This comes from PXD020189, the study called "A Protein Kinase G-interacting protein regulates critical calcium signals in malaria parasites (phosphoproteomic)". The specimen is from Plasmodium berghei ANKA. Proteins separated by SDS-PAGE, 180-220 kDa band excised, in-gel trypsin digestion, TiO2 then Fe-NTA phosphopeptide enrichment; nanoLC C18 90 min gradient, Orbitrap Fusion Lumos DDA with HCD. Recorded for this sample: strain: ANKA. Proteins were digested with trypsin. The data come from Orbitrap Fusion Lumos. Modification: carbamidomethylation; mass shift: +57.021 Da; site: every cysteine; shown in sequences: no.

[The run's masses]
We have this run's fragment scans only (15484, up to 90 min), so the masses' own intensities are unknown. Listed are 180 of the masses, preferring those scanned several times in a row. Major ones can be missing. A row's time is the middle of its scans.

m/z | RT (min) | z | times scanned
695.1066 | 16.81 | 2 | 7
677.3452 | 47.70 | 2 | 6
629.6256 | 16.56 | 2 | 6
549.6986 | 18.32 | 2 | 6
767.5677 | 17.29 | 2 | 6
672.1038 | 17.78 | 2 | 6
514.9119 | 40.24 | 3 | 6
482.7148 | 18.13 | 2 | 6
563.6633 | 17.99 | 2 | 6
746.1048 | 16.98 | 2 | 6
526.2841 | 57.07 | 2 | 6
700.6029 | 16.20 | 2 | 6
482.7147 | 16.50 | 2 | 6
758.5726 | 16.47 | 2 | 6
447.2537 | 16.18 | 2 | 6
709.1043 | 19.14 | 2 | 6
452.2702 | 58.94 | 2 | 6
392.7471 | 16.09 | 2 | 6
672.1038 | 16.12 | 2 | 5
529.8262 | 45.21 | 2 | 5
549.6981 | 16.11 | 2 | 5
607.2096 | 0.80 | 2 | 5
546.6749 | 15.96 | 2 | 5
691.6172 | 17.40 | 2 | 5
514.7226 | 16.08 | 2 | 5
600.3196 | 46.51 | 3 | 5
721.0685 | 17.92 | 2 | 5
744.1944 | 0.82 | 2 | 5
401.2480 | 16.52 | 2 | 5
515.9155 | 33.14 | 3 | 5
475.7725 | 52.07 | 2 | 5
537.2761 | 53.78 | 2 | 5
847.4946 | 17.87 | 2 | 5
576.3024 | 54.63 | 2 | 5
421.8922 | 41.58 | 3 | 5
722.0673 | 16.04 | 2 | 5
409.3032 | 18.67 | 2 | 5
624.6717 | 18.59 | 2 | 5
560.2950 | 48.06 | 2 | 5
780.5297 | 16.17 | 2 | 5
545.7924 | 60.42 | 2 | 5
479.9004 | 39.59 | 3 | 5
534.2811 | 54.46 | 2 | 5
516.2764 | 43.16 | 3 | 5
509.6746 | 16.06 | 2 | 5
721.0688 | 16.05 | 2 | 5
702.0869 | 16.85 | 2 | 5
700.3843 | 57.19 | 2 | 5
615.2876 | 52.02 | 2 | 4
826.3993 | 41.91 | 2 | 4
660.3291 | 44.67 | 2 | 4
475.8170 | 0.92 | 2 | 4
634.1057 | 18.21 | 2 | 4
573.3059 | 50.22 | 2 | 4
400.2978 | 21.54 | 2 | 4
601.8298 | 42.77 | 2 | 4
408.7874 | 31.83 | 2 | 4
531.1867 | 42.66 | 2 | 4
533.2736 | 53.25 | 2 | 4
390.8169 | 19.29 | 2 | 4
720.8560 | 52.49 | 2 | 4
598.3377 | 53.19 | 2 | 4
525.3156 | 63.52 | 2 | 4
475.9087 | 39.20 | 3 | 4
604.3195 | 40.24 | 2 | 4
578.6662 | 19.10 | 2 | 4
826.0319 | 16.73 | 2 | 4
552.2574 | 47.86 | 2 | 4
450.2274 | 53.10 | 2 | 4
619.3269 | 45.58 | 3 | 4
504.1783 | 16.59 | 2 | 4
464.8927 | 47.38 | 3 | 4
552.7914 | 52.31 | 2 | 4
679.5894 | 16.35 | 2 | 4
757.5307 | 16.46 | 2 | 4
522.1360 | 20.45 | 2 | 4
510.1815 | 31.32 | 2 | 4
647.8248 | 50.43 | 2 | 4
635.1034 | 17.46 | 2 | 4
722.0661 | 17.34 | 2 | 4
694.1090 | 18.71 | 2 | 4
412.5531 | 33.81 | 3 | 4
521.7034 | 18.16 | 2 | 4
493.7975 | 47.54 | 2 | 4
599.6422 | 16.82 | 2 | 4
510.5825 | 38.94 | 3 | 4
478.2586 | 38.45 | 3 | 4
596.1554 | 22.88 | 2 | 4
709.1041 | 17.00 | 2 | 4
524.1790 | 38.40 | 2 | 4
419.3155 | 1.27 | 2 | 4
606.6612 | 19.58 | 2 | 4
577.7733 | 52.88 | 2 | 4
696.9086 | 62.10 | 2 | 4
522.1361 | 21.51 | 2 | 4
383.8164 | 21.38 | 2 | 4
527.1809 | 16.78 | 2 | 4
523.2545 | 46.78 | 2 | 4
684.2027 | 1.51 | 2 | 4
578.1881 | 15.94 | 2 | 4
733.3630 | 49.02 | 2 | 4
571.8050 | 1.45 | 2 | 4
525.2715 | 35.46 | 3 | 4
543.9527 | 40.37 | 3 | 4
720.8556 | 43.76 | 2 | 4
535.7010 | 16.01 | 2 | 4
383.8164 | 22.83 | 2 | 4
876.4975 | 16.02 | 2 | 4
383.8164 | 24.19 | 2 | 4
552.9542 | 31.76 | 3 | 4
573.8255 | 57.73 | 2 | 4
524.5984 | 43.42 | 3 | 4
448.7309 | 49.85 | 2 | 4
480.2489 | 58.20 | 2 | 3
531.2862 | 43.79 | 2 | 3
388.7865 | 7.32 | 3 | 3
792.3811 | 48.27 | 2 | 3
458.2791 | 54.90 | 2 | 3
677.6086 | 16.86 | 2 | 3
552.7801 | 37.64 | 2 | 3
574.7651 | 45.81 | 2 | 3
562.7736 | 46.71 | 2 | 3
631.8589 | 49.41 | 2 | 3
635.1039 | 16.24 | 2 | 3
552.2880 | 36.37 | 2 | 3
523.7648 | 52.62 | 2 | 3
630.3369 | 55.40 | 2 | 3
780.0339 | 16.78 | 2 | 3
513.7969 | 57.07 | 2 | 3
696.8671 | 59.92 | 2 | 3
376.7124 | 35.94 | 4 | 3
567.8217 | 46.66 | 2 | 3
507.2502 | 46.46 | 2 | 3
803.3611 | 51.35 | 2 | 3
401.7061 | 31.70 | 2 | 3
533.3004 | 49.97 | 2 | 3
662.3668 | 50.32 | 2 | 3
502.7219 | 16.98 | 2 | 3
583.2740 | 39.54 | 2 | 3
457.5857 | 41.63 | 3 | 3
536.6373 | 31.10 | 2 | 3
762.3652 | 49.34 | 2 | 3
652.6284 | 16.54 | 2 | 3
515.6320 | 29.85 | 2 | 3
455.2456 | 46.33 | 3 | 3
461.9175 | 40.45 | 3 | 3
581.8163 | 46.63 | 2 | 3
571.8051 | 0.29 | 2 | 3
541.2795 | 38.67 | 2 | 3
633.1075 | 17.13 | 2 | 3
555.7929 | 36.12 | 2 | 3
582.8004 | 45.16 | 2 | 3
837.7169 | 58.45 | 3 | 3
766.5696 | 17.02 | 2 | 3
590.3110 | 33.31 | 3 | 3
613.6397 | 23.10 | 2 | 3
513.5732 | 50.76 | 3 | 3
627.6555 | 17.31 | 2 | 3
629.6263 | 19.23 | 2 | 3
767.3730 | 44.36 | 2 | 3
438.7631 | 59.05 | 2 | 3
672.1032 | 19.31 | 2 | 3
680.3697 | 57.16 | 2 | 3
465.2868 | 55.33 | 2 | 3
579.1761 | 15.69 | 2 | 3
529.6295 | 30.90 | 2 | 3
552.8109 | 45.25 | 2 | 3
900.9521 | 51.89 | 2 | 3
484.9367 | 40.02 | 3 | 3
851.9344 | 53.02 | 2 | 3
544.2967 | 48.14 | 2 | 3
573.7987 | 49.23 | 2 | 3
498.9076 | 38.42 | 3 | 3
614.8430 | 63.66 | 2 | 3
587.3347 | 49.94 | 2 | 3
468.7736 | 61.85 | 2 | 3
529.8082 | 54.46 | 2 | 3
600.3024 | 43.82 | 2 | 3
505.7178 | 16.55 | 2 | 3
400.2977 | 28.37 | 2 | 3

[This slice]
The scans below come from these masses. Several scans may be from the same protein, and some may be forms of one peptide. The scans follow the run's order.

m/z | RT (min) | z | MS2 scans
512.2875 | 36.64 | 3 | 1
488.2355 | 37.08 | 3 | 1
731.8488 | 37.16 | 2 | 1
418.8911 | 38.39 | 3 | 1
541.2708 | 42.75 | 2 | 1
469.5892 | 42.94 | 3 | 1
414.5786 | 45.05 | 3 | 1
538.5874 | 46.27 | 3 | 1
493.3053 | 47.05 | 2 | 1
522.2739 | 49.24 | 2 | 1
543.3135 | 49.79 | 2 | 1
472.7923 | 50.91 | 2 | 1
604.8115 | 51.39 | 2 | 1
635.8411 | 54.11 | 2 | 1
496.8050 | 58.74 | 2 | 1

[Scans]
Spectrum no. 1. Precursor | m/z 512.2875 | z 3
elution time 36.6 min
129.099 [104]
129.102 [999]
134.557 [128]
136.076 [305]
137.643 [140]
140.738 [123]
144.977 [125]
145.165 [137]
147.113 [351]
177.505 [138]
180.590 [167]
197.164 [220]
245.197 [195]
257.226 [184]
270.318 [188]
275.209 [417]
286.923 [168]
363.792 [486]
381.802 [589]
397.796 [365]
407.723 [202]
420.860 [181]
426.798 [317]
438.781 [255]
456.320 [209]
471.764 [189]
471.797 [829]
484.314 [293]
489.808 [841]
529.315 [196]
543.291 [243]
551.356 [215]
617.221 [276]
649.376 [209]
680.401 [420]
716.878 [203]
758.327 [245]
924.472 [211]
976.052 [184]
Top hit: KLEIQNEEYIKK (90%)
From: Myosin F, putative (PBANKA_1344100, A0A509AP76)
Peak labels: 147.113: y1 | 275.209: y2 | 551.356: y4 | 680.401: y5 | 484.314: b4 | 129.102: y1-H2O | 456.320: a4 | 136.076: immonium Y

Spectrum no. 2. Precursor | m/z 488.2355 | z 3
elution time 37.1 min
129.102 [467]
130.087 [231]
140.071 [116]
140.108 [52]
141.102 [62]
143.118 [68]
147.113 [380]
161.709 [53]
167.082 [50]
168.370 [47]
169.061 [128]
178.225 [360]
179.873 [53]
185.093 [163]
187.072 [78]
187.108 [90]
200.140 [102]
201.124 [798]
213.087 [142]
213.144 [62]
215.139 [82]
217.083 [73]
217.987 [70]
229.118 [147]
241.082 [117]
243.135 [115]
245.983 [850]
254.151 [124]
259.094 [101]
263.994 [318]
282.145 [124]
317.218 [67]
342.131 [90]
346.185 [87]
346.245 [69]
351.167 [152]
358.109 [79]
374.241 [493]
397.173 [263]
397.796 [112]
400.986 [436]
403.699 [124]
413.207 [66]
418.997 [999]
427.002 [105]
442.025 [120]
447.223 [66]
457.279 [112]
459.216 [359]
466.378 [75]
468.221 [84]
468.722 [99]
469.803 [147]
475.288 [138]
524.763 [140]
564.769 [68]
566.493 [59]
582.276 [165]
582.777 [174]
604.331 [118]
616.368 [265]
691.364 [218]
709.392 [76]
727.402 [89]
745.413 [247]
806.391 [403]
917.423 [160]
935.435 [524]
Top hit: EGLDIEDSEEAKK (99%)
From: Heat shock protein 90, putative (PBANKA_0805700, A0A509ANB9)
Peak labels: 147.113: y1 | 346.245: y3 | 475.288: y4 | 604.331: y5 | 691.364: y6 | 346.185: y6++ | 806.391: y7 | 403.699: y7++ | 935.435: y8 | 468.221: y8++ | 524.763: y9++ | 582.276: y10++ | 187.072: b2 | 129.102: y1-H2O | 130.087: y1-NH3 | 457.279: y4-H2O | 917.423: y8-H2O | 459.216: y8-H2O++ | 169.061: b2-H2O | 282.145: b3-H2O | 397.173: b4-H2O | 468.722: y8++ M+1 | 582.777: y10++ M+1

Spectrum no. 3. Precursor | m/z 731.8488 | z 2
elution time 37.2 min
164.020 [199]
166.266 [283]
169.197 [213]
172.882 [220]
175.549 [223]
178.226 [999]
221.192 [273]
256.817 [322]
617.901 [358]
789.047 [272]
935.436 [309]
Top hit: EGLDIEDSEEAKK (60%)
From: Heat shock protein 90, putative (PBANKA_0805700, A0A509ANB9), if the peptide is right
Peak labels: 935.436: y8

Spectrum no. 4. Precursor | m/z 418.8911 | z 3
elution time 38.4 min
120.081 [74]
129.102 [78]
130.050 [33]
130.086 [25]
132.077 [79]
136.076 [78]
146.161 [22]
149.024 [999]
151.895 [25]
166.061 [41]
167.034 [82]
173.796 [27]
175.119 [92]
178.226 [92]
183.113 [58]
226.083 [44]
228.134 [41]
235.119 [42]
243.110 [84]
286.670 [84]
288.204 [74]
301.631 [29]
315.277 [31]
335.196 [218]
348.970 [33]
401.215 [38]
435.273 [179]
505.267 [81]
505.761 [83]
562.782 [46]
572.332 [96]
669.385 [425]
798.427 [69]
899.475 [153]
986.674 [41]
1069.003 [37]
Top hit: INQTEPHFIR (99%)
From: Myosin F, putative (PBANKA_1344100, A0A509AP76)
Peak labels: 175.119: y1 | 288.204: y2 | 435.273: y3 | 572.332: y4 | 286.670: y4++ | 669.385: y5 | 335.196: y5++ | 798.427: y6 | 899.475: y7 | 228.134: b2 | 505.267: y8-H2O++ | 505.761: y8-NH3++ | 562.782: y9-NH3++ | 235.119: int(PH) | 243.110: int(NQ) | 120.081: immonium F

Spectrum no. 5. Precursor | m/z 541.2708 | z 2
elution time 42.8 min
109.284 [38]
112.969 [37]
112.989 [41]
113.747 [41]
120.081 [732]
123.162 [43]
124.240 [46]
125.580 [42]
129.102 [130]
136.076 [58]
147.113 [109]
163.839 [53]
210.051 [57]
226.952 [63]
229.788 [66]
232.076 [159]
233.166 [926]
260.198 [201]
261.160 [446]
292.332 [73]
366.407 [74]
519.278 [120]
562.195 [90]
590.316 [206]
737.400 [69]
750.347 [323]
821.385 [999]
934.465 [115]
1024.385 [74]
Top hit: FLACAGSDIK (99%)
From: Myosin F, putative (PBANKA_1344100, A0A509AP76)
Peak labels: 147.113: y1 | 260.198: y2 | 519.278: y5 | 590.316: y6 | 750.347: y7 | 821.385: y8 | 934.465: y9 | 261.160: b2 | 129.102: y1-H2O | 233.166: a2 | 232.076: int(AC) | 120.081: immonium F

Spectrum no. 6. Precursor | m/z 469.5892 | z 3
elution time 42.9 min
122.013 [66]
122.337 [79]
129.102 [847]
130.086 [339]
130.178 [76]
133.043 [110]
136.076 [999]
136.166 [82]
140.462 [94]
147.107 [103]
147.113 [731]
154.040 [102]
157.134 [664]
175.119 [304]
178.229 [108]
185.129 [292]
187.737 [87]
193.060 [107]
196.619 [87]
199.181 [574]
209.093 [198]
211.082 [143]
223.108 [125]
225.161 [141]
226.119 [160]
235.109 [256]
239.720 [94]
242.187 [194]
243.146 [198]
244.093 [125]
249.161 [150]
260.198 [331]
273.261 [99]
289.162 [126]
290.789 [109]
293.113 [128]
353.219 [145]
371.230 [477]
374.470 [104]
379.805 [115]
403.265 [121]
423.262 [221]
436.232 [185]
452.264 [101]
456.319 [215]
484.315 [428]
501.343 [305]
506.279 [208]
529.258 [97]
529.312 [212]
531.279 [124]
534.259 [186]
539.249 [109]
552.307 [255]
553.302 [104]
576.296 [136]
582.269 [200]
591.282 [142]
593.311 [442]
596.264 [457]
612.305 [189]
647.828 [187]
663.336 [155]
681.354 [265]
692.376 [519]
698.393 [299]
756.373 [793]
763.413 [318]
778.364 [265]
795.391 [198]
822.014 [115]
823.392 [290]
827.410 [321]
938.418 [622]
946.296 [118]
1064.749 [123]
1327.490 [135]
Compared with scan 1, this peptide measures about 128.09 Da lighter. Recurring here: that scan's b4 and y1. Moved by the same mass: that scan's y4 to 423.262 (y3 here), y5 to 552.307 (y4 here).
Top hit: KLEIQNEEYIK (99%)
From: Myosin F, putative (PBANKA_1344100, A0A509AP76)
Peak labels: 147.113: y1 | 260.198: y2 | 423.262: y3 | 552.307: y4 | 681.354: y5 | 795.391: y6 | 242.187: b2 | 371.230: b3 | 484.315: b4 | 129.102: y1-H2O | 130.086: y1-NH3 | 663.336: y5-H2O | 778.364: y6-NH3 | 225.161: b2-NH3 | 353.219: b3-H2O | 456.319: a4 | 136.076: immonium Y
Likely also present: LLNKDNICFNR (3+, m/z 469.58): 175.119: y1 | 289.162: y2 | 436.232: y3 | 596.264: y4 | 823.392: y6 | 938.418: y7

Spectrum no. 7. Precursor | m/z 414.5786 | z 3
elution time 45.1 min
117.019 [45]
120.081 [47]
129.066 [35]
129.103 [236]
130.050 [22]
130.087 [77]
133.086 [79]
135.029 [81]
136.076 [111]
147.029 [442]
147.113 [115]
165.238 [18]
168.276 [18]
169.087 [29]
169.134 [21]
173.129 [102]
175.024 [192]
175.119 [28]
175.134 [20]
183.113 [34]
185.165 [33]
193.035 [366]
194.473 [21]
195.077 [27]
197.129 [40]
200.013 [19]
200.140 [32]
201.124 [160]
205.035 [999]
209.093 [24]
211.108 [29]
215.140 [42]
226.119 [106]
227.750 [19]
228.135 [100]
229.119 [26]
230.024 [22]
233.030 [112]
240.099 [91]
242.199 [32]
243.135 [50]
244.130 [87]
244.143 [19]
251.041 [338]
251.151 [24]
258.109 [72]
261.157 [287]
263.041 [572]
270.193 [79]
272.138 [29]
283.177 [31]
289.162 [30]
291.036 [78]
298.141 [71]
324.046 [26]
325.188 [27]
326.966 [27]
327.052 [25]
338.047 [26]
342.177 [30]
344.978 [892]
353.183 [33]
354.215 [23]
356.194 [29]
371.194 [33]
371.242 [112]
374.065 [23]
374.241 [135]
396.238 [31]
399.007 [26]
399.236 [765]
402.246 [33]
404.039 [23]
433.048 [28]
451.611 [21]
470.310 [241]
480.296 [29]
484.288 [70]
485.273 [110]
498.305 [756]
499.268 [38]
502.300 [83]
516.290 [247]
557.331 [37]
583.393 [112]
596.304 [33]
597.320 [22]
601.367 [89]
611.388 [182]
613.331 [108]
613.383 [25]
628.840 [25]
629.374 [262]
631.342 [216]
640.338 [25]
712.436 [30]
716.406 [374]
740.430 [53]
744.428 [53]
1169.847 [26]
Top hit: RIEVLEQINK (99%)
From: Myosin F, putative (PBANKA_1344100, A0A509AP76)
Peak labels: 147.113: y1 | 261.157: y2 | 374.241: y3 | 502.300: y4 | 631.342: y5 | 744.428: y6 | 270.193: b2 | 399.236: b3 | 498.305: b4 | 611.388: b5 | 740.430: b6 | 129.103: y1-H2O | 130.087: y1-NH3 | 244.130: y2-NH3 | 484.288: y4-H2O | 485.273: y4-NH3 | 613.331: y5-H2O | 480.296: b4-H2O | 242.199: a2 | 371.242: a3 | 470.310: a4 | 583.393: a5 | 712.436: a6 | 353.183: int(LEQ-H2O) | 356.194: int(QIN) | 371.194: int(LEQ)

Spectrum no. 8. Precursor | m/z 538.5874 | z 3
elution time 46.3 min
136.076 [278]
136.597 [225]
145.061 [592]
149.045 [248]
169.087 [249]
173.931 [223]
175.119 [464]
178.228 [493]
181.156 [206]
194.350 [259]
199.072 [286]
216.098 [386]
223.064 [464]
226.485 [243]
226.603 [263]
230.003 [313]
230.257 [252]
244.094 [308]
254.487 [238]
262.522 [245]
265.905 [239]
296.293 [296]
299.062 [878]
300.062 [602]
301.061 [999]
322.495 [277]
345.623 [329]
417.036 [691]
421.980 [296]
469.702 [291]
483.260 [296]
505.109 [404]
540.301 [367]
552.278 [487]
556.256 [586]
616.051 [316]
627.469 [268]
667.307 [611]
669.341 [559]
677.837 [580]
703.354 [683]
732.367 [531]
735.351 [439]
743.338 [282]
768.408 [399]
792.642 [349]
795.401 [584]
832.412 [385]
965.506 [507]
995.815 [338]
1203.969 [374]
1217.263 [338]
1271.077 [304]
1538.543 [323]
Top hit: SGDEM[Oxidation]IGLKDYVDR (99%)
From: Heat shock protein 90, putative (PBANKA_0805700, A0A509ANB9)
Peak labels: 175.119: y1 | 552.278: y4 | 667.307: y5 | 795.401: y6 | 965.506: y8 | 483.260: y8++ | 677.837: y11++ | 735.351: y12++ | 145.061: b2 | 703.354: y12-CH4SO++ | 136.076: immonium Y

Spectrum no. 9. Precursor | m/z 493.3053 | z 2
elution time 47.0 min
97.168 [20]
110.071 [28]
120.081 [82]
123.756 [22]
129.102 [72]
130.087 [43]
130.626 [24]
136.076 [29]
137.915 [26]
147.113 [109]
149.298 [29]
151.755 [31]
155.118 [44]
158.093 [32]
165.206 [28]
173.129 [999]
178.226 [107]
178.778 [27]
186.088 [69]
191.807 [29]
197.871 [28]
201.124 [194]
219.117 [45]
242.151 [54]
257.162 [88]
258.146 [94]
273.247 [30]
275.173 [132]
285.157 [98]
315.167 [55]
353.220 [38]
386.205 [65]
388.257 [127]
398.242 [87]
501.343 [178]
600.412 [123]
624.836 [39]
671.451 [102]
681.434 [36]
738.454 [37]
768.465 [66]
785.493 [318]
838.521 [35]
Top hit: SLNAVIIQK (99%)
From: Myosin F, putative (PBANKA_1344100, A0A509AP76)
Peak labels: 147.113: y1 | 275.173: y2 | 388.257: y3 | 501.343: y4 | 600.412: y5 | 671.451: y6 | 785.493: y7 | 201.124: b2 | 315.167: b3 | 386.205: b4 | 129.102: y1-H2O | 130.087: y1-NH3 | 257.162: y2-H2O | 258.146: y2-NH3 | 768.465: y7-NH3 | 173.129: a2 | 158.093: int(NA-CO) | 186.088: int(NA) | 242.151: int(IQ) | 285.157: int(NAV) | 398.242: int(LNAV)

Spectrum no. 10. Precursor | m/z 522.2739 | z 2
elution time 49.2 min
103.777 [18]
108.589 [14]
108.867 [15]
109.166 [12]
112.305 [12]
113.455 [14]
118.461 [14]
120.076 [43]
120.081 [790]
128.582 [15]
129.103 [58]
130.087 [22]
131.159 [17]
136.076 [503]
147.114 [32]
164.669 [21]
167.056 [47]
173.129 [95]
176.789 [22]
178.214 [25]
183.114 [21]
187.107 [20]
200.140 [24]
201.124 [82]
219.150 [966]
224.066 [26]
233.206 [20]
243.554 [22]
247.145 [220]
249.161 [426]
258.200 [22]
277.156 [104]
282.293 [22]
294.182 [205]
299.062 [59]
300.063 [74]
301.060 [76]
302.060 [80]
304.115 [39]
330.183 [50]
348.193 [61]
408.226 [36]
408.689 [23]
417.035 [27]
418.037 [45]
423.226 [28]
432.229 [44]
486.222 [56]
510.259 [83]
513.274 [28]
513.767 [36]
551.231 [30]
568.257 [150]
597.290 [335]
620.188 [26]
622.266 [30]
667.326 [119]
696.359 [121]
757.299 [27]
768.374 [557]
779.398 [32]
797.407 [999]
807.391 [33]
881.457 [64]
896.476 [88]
Top hit: FVTVSSEFK (99%)
From: Myosin F, putative (PBANKA_1344100, A0A509AP76)
Peak labels: 147.114: y1 | 294.182: y2 | 423.226: y3 | 510.259: y4 | 597.290: y5 | 696.359: y6 | 797.407: y7 | 896.476: y8 | 247.145: b2 | 348.193: b3 | 129.103: y1-H2O | 130.087: y1-NH3 | 277.156: y2-NH3 | 779.398: y7-H2O | 330.183: b3-H2O | 219.150: a2 | 513.274: precursor-H2O++ | 513.767: precursor-NH3++ | 173.129: int(VT-CO) | 183.114: int(VT-H2O) | 187.107: int(VS) | 201.124: int(VT) | 304.115: int(SSE) | 120.081: immonium F

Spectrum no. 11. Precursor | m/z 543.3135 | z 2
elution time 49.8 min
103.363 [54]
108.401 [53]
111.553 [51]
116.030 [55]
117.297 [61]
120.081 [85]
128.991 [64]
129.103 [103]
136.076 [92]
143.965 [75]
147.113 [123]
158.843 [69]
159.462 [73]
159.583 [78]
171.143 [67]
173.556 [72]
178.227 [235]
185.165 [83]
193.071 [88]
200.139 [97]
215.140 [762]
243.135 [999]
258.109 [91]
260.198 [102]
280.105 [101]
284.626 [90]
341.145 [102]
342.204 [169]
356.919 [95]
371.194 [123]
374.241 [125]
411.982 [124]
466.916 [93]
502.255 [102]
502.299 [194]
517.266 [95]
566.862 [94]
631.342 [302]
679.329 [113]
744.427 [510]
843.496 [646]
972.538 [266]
Against scan 7, the neutral mass is about 156.10 Da lighter. Recurring here: that scan's y1, y3, y4, y5 and y6. Shifted by that mass: scan 7's b3 to 243.135 (b2 here), b4 to 342.204 (b3 here).
Top hit: IEVLEQINK (99%)
From: Myosin F, putative (PBANKA_1344100, A0A509AP76)
Peak labels: 147.113: y1 | 374.241: y3 | 502.299: y4 | 631.342: y5 | 744.427: y6 | 843.496: y7 | 972.538: y8 | 243.135: b2 | 342.204: b3 | 129.103: y1-H2O | 215.140: a2 | 258.109: int(EQ) | 371.194: int(LEQ)

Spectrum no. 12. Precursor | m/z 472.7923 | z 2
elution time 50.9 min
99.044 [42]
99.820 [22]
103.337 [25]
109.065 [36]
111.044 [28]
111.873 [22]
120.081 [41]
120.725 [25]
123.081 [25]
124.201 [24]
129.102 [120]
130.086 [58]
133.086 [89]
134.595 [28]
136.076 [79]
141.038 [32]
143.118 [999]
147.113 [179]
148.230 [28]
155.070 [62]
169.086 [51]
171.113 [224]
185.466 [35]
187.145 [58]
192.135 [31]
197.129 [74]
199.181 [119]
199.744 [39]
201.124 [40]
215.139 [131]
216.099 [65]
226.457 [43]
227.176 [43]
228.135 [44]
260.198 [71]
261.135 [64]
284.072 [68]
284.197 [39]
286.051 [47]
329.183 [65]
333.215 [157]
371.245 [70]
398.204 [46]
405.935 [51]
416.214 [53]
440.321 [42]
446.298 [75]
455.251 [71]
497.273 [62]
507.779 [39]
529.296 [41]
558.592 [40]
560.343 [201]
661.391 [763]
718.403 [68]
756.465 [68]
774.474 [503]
Top hit: GIITNLSVK (99%)
From: Myosin F, putative (PBANKA_1344100, A0A509AP76)
Peak labels: 147.113: y1 | 333.215: y3 | 446.298: y4 | 560.343: y5 | 661.391: y6 | 774.474: y7 | 171.113: b2 | 284.197: b3 | 129.102: y1-H2O | 130.086: y1-NH3 | 215.139: y4-NH3++ | 756.465: y7-H2O | 143.118: a2 | 199.181: int(II-CO) | 201.124: int(LS) | 216.099: int(TN) | 227.176: int(II) | 228.135: int(NL) | 329.183: int(ITN) | 416.214: int(TNLS)

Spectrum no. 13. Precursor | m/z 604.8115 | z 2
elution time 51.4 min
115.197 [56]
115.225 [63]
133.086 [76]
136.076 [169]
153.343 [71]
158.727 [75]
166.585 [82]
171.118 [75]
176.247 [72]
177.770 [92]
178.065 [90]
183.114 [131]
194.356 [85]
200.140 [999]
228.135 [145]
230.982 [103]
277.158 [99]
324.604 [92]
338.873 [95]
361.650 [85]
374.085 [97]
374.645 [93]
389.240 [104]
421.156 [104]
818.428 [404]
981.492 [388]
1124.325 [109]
Top hit: NLYSDNILEK (90%)
From: Myosin F, putative (PBANKA_1344100, A0A509AP76)
Peak labels: 389.240: y3 | 818.428: y7 | 981.492: y8 | 228.135: b2 | 200.140: a2 | 136.076: immonium Y

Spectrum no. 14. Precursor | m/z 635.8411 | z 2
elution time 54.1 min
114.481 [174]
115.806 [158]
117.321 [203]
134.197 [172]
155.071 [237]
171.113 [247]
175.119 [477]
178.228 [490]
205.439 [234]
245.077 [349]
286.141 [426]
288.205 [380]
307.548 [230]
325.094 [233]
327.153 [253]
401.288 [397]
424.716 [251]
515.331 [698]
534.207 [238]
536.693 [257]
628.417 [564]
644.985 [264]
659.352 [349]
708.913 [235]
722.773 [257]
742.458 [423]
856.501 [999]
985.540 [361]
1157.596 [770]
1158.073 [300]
Top hit: LGDENNLNILR (99%)
From: Myosin F, putative (PBANKA_1344100, A0A509AP76)
Peak labels: 175.119: y1 | 288.205: y2 | 401.288: y3 | 515.331: y4 | 628.417: y5 | 742.458: y6 | 856.501: y7 | 985.540: y8 | 1157.596: y10 | 171.113: b2 | 286.141: b3 | 245.077: int(DE)

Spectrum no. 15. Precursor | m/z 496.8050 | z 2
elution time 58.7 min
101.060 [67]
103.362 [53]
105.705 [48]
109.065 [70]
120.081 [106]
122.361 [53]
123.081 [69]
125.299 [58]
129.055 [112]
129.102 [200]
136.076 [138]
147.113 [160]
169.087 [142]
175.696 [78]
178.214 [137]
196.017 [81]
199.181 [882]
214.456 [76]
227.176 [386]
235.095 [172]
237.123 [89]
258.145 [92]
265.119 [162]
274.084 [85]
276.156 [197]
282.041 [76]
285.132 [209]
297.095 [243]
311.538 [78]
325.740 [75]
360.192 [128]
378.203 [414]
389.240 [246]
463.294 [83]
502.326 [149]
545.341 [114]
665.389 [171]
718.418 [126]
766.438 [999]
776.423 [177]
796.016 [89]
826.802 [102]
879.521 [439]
Top hit: ILTYLLEK (99%)
From: Myosin F, putative (PBANKA_1344100, A0A509AP76)
Peak labels: 147.113: y1 | 276.156: y2 | 389.240: y3 | 502.326: y4 | 665.389: y5 | 766.438: y6 | 879.521: y7 | 227.176: b2 | 129.102: y1-H2O | 258.145: y2-H2O | 199.181: a2 | 237.123: int(TY-CO) | 265.119: int(TY) | 360.192: int(LTY-H2O) | 378.203: int(LTY) | 136.076: immonium Y

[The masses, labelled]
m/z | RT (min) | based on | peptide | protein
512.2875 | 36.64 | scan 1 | KLEIQNEEYIKK | Myosin F, putative (A0A509AP76)
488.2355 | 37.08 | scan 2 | EGLDIEDSEEAKK | Heat shock protein 90, putative (A0A509ANB9)
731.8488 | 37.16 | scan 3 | EGLDIEDSEEAKK (uncertain) | Heat shock protein 90, putative (A0A509ANB9), if the peptide is right
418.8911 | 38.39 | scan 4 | INQTEPHFIR | Myosin F, putative (A0A509AP76)
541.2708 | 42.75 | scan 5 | FLACAGSDIK | Myosin F, putative (A0A509AP76)
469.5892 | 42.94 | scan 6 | KLEIQNEEYIK | Myosin F, putative (A0A509AP76)
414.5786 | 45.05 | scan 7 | RIEVLEQINK | Myosin F, putative (A0A509AP76)
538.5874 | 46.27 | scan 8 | SGDEM[Oxidation]IGLKDYVDR | Heat shock protein 90, putative (A0A509ANB9)
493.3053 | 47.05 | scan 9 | SLNAVIIQK | Myosin F, putative (A0A509AP76)
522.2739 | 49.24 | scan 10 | FVTVSSEFK | Myosin F, putative (A0A509AP76)
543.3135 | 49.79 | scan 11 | IEVLEQINK | Myosin F, putative (A0A509AP76)
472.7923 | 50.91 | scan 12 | GIITNLSVK | Myosin F, putative (A0A509AP76)
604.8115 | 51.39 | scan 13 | NLYSDNILEK | Myosin F, putative (A0A509AP76)
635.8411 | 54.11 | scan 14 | LGDENNLNILR | Myosin F, putative (A0A509AP76)
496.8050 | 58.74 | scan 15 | ILTYLLEK | Myosin F, putative (A0A509AP76)

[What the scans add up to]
- Scans 1, 4, 5, 6, 7, 9, 10, 11, 12, 13, 14 and 15: 12 peptides of Myosin F, putative (PBANKA_1344100, A0A509AP76). These scans cover residues 114-123, 175-184, 242-249, 645-653, 663-672, 847-855, 1036-1045, 1109-1120, 1247-1257 and 1872-1880 of its 1965 residues.
- Scans 2 and 8: 2 peptides of Heat shock protein 90, putative (PBANKA_0805700, A0A509ANB9). These scans cover residues 464-477 and 541-553 of its 720 residues. Scan 3 may belong here too.